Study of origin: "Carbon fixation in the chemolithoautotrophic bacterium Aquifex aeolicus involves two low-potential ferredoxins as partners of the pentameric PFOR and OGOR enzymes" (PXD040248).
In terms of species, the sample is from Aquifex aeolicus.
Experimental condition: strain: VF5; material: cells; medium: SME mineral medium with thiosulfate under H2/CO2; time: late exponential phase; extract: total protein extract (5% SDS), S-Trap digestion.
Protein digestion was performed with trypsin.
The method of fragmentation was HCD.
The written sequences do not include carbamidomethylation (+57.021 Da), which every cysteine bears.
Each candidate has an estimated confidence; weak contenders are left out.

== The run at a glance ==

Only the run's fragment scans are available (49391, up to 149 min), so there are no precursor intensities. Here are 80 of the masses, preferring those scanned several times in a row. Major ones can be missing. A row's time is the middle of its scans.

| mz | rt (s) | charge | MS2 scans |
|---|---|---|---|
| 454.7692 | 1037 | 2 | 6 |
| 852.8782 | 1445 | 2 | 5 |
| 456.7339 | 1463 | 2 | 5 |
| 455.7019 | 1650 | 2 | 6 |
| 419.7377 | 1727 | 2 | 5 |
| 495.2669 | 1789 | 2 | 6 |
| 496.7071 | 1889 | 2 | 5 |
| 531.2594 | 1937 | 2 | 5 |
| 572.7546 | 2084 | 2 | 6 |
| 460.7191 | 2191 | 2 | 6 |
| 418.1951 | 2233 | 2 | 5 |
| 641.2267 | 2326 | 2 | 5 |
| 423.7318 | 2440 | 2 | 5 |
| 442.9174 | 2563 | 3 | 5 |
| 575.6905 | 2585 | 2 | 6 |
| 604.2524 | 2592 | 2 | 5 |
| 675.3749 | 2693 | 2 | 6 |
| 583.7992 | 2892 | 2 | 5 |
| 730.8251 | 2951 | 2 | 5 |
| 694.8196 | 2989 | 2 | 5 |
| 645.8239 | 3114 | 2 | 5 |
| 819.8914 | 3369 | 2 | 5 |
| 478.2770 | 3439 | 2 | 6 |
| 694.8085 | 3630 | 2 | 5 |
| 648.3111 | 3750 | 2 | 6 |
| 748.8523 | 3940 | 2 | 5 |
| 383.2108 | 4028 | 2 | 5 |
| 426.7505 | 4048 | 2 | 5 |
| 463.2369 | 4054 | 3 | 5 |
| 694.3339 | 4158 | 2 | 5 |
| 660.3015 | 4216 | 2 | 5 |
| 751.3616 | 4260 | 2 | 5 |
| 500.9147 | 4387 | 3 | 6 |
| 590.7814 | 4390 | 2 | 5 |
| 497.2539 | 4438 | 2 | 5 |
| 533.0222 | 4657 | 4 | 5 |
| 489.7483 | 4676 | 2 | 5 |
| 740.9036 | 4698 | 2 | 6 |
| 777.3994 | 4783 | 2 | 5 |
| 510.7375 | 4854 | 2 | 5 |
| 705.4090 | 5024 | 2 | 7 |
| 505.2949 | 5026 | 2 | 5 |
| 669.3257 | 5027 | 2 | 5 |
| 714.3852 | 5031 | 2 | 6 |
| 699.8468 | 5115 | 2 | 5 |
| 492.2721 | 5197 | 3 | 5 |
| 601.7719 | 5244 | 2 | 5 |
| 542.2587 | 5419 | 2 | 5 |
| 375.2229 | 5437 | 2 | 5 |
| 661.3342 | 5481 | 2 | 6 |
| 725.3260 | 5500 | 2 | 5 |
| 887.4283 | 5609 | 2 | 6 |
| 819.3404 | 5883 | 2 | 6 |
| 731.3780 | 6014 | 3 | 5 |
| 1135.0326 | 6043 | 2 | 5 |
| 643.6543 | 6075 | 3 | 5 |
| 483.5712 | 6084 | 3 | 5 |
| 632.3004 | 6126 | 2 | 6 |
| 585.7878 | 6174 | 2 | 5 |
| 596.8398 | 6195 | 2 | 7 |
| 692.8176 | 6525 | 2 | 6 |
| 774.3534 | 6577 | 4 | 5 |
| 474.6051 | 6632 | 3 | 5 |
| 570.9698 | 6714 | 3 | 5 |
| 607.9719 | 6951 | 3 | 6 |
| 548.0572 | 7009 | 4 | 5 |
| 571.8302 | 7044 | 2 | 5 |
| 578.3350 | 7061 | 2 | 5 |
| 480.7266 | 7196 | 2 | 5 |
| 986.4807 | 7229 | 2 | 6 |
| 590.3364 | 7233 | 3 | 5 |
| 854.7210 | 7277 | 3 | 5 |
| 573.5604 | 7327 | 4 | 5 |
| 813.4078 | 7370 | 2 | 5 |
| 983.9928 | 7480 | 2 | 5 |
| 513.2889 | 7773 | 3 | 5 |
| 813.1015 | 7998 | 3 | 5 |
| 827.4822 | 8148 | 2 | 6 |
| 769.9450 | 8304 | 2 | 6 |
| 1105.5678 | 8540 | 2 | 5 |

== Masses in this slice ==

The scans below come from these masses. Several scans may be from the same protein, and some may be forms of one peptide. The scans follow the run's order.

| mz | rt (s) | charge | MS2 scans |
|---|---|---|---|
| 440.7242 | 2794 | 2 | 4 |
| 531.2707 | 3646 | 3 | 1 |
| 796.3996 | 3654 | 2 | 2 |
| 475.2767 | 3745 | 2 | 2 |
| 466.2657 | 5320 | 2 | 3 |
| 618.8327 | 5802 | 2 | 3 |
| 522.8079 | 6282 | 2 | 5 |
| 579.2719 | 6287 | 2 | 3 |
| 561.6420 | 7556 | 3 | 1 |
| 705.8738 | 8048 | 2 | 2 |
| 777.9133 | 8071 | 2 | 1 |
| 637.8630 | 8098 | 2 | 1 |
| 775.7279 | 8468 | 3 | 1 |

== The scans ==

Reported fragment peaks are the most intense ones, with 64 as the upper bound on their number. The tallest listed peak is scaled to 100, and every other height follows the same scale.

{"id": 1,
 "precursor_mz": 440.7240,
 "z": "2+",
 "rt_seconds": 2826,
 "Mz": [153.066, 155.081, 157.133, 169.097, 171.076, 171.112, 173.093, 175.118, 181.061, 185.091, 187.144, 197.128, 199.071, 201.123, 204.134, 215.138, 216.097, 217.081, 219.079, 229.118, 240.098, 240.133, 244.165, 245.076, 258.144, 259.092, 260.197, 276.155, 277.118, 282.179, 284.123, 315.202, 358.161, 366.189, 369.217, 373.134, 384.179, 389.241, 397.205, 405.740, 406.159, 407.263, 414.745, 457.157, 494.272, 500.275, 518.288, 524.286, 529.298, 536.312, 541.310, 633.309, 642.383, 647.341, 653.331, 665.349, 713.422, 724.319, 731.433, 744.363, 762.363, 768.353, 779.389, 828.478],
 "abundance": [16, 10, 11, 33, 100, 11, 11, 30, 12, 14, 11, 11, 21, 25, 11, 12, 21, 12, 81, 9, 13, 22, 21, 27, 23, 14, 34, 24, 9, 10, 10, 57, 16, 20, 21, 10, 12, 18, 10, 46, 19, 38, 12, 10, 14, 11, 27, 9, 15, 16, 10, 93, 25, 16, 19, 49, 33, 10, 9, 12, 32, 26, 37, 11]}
Fragment matches:
mz,ion
260.197,y2
407.263,y3
536.312,y4
665.349,y5
779.389,y6
216.097,b2
647.341,y5-H2O
762.363,y6-NH3
199.071,b2-NH3
457.157,b4-NH3
373.134,int NEE
406.159,int EEF
First choice: TNEEFLK (0.99)

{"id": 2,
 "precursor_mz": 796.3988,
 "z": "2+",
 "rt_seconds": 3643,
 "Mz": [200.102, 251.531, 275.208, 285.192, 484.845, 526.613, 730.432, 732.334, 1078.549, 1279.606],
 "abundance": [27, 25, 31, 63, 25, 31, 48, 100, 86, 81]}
Fragment matches:
mz,ion
275.208,y2
1078.549,y9
1279.606,y11
200.102,b3
First choice: AAGISNPEGIEYDKK (0.90)

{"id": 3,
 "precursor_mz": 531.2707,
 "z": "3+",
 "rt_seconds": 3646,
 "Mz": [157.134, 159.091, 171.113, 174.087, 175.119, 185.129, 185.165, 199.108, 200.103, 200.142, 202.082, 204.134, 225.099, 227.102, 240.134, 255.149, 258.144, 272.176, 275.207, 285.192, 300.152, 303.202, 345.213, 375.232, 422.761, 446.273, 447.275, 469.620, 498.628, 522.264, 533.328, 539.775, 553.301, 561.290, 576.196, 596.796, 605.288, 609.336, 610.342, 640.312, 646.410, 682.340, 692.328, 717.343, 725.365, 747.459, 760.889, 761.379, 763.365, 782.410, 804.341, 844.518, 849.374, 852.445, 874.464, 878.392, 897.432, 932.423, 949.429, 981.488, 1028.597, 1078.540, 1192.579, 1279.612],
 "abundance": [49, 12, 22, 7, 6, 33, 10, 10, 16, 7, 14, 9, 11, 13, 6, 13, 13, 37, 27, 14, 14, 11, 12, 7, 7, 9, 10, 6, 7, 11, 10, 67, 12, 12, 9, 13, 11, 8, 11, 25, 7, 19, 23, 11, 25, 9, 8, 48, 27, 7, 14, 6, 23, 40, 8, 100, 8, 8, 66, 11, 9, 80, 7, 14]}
The same neutral mass as scan 2, at another charge and at about the same time. Recurring here: scan 2's b3, y2, y9 and y11.
Fragment matches:
mz,ion
275.207,y2
553.301,y4
682.340,y5
852.445,y7
981.488,y8
1078.540,y9
539.775,y9++
1192.579,y10
596.796,y10++
1279.612,y11
640.312,y11++
725.365,y13++
760.889,y14++
200.103,b3
240.134,int GIS-H2O
258.144,int GIS
First choice: AAGISNPEGIEYDKK (0.99)
Probable second peptide in the scan: VSHLKPSPTLTITAK (3+, m/z 531.65): y5 533.328, y6 646.410, y7 747.459, y8 844.518, y10 1028.597

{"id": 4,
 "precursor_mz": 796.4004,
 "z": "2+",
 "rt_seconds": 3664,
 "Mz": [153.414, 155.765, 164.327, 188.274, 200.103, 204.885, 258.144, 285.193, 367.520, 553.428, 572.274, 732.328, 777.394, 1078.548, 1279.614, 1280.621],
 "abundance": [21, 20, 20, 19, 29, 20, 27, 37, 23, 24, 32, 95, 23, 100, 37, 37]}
The same precursor as scan 2 and at about the same time. Recurring here: scan 2's b3, y9 and y11.
Fragment matches:
mz,ion
1078.548,y9
1279.614,y11
200.103,b3
258.144,int GIS
1280.621,y11 M+1
First choice: AAGISNPEGIEYDKK (0.60)

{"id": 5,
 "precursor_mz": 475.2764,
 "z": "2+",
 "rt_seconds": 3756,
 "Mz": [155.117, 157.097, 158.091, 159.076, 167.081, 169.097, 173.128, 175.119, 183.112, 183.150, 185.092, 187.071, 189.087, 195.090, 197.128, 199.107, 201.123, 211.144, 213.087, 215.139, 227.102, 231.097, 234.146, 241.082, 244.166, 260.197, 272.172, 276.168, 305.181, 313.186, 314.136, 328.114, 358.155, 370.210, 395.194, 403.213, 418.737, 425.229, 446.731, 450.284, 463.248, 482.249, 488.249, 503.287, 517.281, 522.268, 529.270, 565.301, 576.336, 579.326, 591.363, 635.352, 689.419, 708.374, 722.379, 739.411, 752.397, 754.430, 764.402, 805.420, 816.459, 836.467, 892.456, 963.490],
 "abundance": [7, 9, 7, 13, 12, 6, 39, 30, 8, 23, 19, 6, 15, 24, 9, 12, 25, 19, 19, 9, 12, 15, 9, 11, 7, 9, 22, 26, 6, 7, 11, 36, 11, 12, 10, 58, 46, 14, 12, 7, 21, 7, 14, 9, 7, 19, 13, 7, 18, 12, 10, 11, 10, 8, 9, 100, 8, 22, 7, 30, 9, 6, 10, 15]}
Fragment matches:
mz,ion
175.119,y1
272.172,y2
529.270,y4
739.411,y6
370.210,y6++
836.467,y7
418.737,y7++
211.144,b2
158.091,y1-NH3
722.379,y6-NH3
183.150,a2
565.301,int PPLQE
First choice: LPPLQEPR (0.70)

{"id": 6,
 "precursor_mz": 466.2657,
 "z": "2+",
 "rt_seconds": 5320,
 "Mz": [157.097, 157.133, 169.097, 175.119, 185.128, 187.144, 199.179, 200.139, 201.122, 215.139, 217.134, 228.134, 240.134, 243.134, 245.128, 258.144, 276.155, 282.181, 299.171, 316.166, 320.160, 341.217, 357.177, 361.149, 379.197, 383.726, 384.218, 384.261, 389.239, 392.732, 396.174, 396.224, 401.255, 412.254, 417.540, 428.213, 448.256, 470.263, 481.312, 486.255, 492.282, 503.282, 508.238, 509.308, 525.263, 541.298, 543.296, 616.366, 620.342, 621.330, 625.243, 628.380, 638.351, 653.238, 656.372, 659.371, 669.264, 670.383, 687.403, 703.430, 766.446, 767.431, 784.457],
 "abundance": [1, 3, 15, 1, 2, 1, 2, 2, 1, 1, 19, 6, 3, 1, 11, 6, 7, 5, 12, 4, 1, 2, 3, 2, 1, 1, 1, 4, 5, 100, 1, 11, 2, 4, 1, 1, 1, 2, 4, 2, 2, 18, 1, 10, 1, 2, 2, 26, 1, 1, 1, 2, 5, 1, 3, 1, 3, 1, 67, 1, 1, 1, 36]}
Fragment matches:
mz,ion
276.155,y2
389.239,y3
503.282,y4
616.366,y5
687.403,y6
784.457,y7
392.732,y7++
245.128,b2
316.166,b3
543.296,b5
656.372,b6
258.144,y2-H2O
486.255,y4-NH3
670.383,y6-NH3
766.446,y7-H2O
767.431,y7-NH3
383.726,y7-H2O++
384.218,y7-NH3++
217.134,a2
628.380,a6
157.133,int AI-CO
169.097,int PA
185.128,int AI
200.139,int IN-CO
215.139,int IE-CO
228.134,int IN
243.134,int IE
282.181,int PAI
299.171,int AIN
341.217,int INI
357.177,int NIE
396.224,int PAIN
412.254,int AINI
470.263,int INIE
509.308,int PAINI
638.351,int PAINIE
First choice: FPAINIEK (0.99)

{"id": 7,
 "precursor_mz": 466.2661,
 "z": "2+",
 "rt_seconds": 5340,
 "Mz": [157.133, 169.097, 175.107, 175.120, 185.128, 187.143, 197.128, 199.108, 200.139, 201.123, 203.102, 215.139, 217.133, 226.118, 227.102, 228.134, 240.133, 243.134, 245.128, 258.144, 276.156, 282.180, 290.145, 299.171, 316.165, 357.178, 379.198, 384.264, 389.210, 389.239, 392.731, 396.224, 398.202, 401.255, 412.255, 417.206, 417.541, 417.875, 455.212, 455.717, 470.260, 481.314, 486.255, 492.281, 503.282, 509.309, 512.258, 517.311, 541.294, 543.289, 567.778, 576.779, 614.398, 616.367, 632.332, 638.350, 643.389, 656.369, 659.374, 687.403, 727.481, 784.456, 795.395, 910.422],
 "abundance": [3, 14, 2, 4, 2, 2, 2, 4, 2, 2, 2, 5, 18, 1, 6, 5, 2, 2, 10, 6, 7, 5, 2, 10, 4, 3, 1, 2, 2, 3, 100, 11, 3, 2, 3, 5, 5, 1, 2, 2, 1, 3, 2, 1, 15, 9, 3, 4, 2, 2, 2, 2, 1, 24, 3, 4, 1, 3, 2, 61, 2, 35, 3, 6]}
Same precursor as scan 6 and at about the same time. Recurring here: that scan's b5, y2, y3, y4, y5, y6, y7 and y7++.
Fragment matches:
mz,ion
276.156,y2
389.239,y3
503.282,y4
616.367,y5
687.403,y6
784.456,y7
392.731,y7++
245.128,b2
316.165,b3
543.289,b5
258.144,y2-H2O
486.255,y4-NH3
217.133,a2
157.133,int AI-CO
169.097,int PA
185.128,int AI
200.139,int IN-CO
215.139,int IE-CO
228.134,int IN
243.134,int IE
282.180,int PAI
299.171,int AIN
357.178,int NIE
396.224,int PAIN
412.255,int AINI
470.260,int INIE
509.309,int PAINI
638.350,int PAINIE
First choice: FPAINIEK (0.99)

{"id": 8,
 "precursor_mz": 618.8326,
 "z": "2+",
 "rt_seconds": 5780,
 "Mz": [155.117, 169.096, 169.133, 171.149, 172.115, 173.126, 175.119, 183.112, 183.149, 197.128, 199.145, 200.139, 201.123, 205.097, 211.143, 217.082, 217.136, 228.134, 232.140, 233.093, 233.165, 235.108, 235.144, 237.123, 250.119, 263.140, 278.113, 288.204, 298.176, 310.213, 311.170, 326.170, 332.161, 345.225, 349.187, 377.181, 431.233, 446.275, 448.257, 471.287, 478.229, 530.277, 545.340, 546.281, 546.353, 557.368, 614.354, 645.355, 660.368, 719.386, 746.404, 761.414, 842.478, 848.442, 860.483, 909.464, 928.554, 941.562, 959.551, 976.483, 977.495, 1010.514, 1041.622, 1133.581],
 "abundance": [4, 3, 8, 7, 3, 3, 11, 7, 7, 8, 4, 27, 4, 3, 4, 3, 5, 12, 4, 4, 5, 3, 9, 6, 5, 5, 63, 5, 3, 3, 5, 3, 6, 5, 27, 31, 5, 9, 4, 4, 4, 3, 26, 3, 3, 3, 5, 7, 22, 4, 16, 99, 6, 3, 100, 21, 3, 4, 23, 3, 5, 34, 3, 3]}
Fragment matches:
mz,ion
175.119,y1
232.140,y2
345.225,y3
446.275,y4
545.340,y5
660.368,y6
761.414,y7
860.483,y8
959.551,y9
278.113,b3
377.181,b4
842.478,y8-H2O
250.119,a3
349.187,a4
171.149,int VV-CO
183.112,int VT-H2O
199.145,int VV
201.123,int VT
217.082,int TD
235.144,int YV-CO
263.140,int YV
First choice: GGYVVTDVTLGR (0.99)
Probable second peptide in the scan: NLTYTVEELR (2+, m/z 619.32): b2 228.134, y2 288.204, y5 645.355, y6 746.404, y7 909.464, y8 1010.514

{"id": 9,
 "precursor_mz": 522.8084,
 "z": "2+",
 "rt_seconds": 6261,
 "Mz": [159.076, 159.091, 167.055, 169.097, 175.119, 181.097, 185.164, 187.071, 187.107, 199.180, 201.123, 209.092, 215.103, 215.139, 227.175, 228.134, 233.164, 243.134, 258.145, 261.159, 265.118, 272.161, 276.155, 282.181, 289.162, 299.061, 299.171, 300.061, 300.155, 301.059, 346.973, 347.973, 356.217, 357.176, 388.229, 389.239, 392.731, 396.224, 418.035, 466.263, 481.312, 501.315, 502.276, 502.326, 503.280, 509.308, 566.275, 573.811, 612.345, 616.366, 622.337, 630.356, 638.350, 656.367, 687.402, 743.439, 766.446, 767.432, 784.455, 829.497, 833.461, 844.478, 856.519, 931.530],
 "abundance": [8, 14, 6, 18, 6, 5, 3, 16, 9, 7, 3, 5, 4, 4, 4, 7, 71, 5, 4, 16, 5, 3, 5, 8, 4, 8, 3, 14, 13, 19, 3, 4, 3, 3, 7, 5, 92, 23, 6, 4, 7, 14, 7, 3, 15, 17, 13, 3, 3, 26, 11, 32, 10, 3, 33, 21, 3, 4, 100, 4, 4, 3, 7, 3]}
Against scan 7, this peptide measures about 113.08 Da heavier. Shared peaks include that scan's y2, y3, y4, y5, y6, y7 and y7++.
Fragment matches:
mz,ion
276.155,y2
389.239,y3
503.280,y4
616.366,y5
687.402,y6
784.455,y7
392.731,y7++
931.530,y8
466.263,y8++
261.159,b2
258.145,y2-H2O
766.446,y7-H2O
767.432,y7-NH3
233.164,a2
169.097,int PA
215.139,int IE-CO
228.134,int IN
243.134,int IE
282.181,int PAI
299.171,int AIN
357.176,int NIE
396.224,int PAIN
509.308,int PAINI
638.350,int PAINIE
First choice: IFPAINIEK (0.99)

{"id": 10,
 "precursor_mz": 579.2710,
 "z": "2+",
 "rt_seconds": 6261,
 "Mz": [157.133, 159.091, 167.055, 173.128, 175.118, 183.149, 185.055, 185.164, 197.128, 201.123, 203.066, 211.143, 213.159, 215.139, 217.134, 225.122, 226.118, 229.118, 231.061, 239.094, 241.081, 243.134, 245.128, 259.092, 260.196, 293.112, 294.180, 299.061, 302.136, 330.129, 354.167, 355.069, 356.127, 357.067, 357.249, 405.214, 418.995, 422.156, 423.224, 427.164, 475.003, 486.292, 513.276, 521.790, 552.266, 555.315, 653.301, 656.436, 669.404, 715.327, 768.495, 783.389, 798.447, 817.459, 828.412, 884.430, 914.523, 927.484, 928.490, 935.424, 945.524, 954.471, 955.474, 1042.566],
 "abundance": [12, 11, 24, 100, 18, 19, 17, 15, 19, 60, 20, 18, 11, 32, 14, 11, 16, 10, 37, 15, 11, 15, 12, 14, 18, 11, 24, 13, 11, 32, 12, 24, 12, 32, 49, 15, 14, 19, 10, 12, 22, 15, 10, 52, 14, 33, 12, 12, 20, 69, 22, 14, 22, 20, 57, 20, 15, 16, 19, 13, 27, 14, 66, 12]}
Fragment matches:
mz,ion
294.180,y2
423.224,y3
552.266,y4
715.327,y5
828.412,y6
927.484,y7
231.061,b2
330.129,b3
405.214,y3-H2O
203.066,a2
302.136,a3
422.156,int YEE
928.490,y7 M+1
First choice: DDVIYEEFK (0.99)

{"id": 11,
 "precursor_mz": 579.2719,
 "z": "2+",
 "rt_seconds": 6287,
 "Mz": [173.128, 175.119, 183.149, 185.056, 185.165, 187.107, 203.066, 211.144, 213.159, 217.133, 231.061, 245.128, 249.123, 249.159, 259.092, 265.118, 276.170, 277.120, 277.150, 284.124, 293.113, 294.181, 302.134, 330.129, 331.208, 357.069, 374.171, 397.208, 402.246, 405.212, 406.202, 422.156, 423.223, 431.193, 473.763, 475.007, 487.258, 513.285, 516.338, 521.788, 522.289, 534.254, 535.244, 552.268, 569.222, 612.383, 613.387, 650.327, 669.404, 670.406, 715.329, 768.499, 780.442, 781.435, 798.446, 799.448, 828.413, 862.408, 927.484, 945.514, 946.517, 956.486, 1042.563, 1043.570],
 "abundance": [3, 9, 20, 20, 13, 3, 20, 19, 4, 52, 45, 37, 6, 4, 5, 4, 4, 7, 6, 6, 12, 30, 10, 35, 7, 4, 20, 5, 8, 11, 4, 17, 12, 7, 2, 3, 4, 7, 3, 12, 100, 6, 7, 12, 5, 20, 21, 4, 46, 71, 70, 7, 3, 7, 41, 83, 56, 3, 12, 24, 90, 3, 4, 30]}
The same precursor as scan 10 and at about the same time. The peaks in common include that scan's b2, b3, y2, y3, y4, y5, y6 and y7.
Fragment matches:
mz,ion
294.181,y2
423.223,y3
552.268,y4
715.329,y5
828.413,y6
927.484,y7
231.061,b2
330.129,b3
276.170,y2-H2O
405.212,y3-H2O
534.254,y4-H2O
535.244,y4-NH3
203.066,a2
302.134,a3
422.156,int YEE
569.222,int YEEF
First choice: DDVIYEEFK (0.99)

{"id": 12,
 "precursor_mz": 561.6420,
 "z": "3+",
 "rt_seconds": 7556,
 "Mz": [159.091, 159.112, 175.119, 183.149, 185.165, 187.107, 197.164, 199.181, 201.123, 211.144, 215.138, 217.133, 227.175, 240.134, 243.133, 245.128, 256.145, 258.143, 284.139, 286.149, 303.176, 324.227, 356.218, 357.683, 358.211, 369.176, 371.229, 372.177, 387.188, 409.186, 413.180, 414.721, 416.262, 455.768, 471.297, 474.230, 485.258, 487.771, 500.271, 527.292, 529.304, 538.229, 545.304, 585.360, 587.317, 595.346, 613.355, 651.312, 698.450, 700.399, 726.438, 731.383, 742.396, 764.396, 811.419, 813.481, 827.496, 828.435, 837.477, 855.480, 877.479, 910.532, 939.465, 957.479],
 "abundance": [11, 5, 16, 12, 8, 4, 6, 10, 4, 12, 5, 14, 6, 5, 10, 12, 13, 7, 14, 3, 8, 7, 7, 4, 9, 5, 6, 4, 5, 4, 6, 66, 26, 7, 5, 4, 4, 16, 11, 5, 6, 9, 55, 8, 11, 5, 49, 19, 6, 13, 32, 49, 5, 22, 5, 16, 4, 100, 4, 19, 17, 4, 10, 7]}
Fragment matches:
mz,ion
175.119,y1
303.176,y2
416.262,y3
545.304,y4
731.383,y5
828.435,y6
414.721,y6++
957.479,y7
258.143,b2
387.188,b3
500.271,b4
613.355,b5
726.438,b6
855.480,b7
286.149,y2-NH3
527.292,y4-H2O
357.683,y5-NH3++
939.465,y7-H2O
240.134,b2-H2O
369.176,b3-H2O
595.346,b5-H2O
837.477,b7-H2O
585.360,a5
199.181,int LL-CO
215.138,int EL-CO
227.175,int LL
243.133,int EL
256.145,int PW-CO
284.139,int PW
356.218,int ELL
372.177,int EEL
413.180,int EPW
485.258,int EELL
159.091,W immonium
First choice: KEELLLEPWELQR (0.99)

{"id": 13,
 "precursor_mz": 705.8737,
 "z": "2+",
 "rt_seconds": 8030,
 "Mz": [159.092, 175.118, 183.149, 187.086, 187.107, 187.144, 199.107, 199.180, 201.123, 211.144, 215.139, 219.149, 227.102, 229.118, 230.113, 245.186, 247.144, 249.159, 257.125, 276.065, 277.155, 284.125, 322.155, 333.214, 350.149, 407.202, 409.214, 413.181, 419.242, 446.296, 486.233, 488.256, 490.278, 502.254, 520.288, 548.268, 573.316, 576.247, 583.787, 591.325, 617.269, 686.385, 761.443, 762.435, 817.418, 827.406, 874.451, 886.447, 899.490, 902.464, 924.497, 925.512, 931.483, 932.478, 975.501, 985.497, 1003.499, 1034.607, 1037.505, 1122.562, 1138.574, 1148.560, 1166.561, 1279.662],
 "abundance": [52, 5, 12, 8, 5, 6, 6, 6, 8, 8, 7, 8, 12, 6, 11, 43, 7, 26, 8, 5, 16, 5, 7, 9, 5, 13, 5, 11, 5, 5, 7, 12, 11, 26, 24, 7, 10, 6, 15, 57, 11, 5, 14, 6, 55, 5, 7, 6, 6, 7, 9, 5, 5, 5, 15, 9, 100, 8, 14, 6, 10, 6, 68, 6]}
Fragment matches:
mz,ion
245.186,y2
199.107,b2
407.202,b4
520.288,b5
591.325,b6
817.418,b8
409.214,b8++
1003.499,b9
502.254,b9++
1166.561,b10
583.787,b10++
573.316,b6-H2O
985.497,b9-H2O
1148.560,b10-H2O
975.501,a9
1138.574,a10
227.102,int PE
249.159,int YL-CO
277.155,int YL
322.155,int WY-CO
350.149,int WY
413.181,int PEW
419.242,int PAHI
490.278,int PAHIA
576.247,int PEWY
159.092,W immonium
First choice: TPAHIAPEWYLL (0.99)

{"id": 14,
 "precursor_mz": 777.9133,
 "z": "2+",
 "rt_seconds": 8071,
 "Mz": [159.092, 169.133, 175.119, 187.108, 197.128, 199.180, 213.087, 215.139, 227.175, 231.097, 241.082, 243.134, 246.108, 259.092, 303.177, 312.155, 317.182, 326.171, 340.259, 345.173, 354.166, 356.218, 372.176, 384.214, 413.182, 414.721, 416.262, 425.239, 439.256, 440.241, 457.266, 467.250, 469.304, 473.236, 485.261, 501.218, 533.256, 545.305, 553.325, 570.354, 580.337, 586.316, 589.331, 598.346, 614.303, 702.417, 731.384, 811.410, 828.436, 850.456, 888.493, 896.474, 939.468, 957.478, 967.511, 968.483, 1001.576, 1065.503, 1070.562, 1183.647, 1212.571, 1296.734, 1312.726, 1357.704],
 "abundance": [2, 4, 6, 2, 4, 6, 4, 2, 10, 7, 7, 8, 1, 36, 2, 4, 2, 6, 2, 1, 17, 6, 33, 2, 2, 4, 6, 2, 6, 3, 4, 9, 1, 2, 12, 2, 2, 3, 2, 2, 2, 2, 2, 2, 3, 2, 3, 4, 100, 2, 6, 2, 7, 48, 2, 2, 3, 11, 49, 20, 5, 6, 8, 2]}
Against scan 12, the neutral mass is about 128.09 Da lighter. Shared peaks include that scan's y1, y2, y3, y4, y5, y6, y6++ and y7. Moved by the same mass: scan 12's b3 to 259.092 (b2 here), b4 to 372.176 (b3 here), b5 to 485.261 (b4 here), b6 to 598.346 (b5 here).
Fragment matches:
mz,ion
175.119,y1
303.177,y2
416.262,y3
545.305,y4
731.384,y5
828.436,y6
414.721,y6++
957.478,y7
1070.562,y8
1183.647,y9
1296.734,y10
259.092,b2
372.176,b3
485.261,b4
598.346,b5
811.410,y6-NH3
939.468,y7-H2O
241.082,b2-H2O
354.166,b3-H2O
467.250,b4-H2O
580.337,b5-H2O
231.097,a2
457.266,a4
570.354,a5
199.180,int LL-CO
215.139,int EL-CO
227.175,int LL
243.134,int EL
340.259,int LLL
356.218,int ELL
413.182,int EPW
469.304,int ELLL
159.092,W immonium
First choice: EELLLEPWELQR (0.99)
Probable second peptide in the scan: KLPDVIWIVDTVR (2+, m/z 777.46): y5 589.331, y6 702.417, y7 888.493, y8 1001.576, y11 1312.726

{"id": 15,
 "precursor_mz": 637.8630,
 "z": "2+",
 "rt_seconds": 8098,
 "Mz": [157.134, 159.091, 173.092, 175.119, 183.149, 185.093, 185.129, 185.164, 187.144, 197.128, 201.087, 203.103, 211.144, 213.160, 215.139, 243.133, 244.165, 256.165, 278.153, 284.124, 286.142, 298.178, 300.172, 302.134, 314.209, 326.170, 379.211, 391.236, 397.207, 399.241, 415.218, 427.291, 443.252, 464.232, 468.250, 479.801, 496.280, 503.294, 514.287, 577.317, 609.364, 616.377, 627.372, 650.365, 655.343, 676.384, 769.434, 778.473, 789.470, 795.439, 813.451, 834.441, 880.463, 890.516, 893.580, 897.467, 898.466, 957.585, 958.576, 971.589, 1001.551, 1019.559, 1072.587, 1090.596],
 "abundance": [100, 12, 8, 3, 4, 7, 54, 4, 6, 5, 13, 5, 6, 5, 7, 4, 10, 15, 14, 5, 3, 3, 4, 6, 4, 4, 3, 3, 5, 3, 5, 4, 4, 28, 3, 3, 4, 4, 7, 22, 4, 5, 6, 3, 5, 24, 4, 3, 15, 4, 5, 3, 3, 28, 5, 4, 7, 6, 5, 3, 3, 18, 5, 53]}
Fragment matches:
mz,ion
278.153,y2
464.232,y3
577.317,y4
676.384,y5
789.470,y6
890.516,y7
1019.559,y8
1090.596,y9
185.129,b2
256.165,b3
1001.551,y8-H2O
1072.587,y9-H2O
468.250,b5-H2O
157.134,a2
173.092,int AE-CO
185.164,int IV-CO
187.144,int TI-CO
197.128,int TI-H2O
201.087,int AE
213.160,int IV
215.139,int TI
284.124,int AET-H2O
300.172,int LW
302.134,int AET
314.209,int TIV
399.241,int VLW
415.218,int IAET
427.291,int TIVL
443.252,int ETIV
159.091,W immonium
First choice: AIAETIVLWMK (0.99)

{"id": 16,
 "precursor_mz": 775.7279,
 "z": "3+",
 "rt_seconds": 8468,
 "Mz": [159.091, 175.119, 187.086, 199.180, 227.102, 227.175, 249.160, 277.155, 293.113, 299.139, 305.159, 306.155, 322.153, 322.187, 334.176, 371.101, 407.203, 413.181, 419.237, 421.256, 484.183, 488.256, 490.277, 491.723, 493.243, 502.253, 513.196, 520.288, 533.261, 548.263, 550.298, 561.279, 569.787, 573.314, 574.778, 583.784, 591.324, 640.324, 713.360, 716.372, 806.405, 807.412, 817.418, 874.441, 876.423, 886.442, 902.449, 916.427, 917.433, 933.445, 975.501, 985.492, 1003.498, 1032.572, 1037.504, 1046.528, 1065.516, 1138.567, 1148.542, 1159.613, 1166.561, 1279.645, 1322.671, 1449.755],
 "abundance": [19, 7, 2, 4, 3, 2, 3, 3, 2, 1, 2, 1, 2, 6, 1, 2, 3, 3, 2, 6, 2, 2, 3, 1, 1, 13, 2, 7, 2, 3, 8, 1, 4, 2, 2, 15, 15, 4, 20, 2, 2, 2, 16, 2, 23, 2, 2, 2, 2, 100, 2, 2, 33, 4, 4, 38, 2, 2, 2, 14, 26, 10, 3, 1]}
Compared with scan 13, the neutral mass is about 914.43 Da heavier. Recurring here: scan 13's b4, b5, b6, b8, b9, b9++, b10 and b10++. Shifted by that mass: that scan's y2 to 1159.613 (y9 here).
Fragment matches:
mz,ion
175.119,y1
322.187,y2
421.256,y3
550.298,y4
713.360,y5
876.423,y6
933.445,y7
1046.528,y8
1159.613,y9
1322.671,y10
407.203,b4
520.288,b5
591.324,b6
817.418,b8
1003.498,b9
502.253,b9++
1166.561,b10
583.784,b10++
1279.645,b11
640.324,b11++
1449.755,b13
305.159,y2-NH3
916.427,y7-NH3
573.314,b6-H2O
985.492,b9-H2O
493.243,b9-H2O++
1148.542,b10-H2O
574.778,b10-H2O++
716.372,b13-H2O++
975.501,a9
1138.567,a10
199.180,int LL-CO
227.102,int PE
227.175,int LL
249.160,int YL-CO
277.155,int YL
293.113,int YE
306.155,int PAH
334.176,int LGY
413.181,int PEW
419.237,int PAHI
490.277,int PAHIA
513.196,int GYYE
159.091,W immonium
917.433,y7-NH3 M+1
First choice: TPAHIAPEWYLLGYYEVFR (0.99)

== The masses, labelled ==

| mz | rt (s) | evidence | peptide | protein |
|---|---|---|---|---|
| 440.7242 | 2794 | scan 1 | TNEEFLK | rho |
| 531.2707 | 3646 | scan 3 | AAGISNPEGIEYDKK | petB |
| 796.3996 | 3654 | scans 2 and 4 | AAGISNPEGIEYDKK | petB |
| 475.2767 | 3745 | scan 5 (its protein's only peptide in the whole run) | LPPLQEPR (uncertain) | DUF202 domain-containing protein (O67058), if the peptide is right (rests on one peptide) |
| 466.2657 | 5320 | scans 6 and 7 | FPAINIEK | rho |
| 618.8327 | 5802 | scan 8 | GGYVVTDVTLGR | petB |
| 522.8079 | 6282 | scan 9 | IFPAINIEK | rho |
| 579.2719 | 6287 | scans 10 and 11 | DDVIYEEFK | rho |
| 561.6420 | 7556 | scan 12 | KEELLLEPWELQR | rho |
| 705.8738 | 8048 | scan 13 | TPAHIAPEWYLL | petB |
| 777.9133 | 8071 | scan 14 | EELLLEPWELQR | rho |
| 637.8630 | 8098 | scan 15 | AIAETIVLWMK | petB |
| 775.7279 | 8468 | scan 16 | TPAHIAPEWYLLGYYEVFR | petB |

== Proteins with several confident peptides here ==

- Scans 1, 6, 7, 9, 10, 11, 12 and 14: 6 peptides of Transcription termination factor Rho (rho, O67031). These scans cover residues 346-354, 372-380, 385-397 and 426-432 of its 436 residues.
- Scans 2, 3, 8, 13, 15 and 16: 5 peptides of Cytochrome b (petB, O66459). These scans cover residues 174-196, 222-236 and 289-307 of its 409 residues. Scan 4 may belong here too.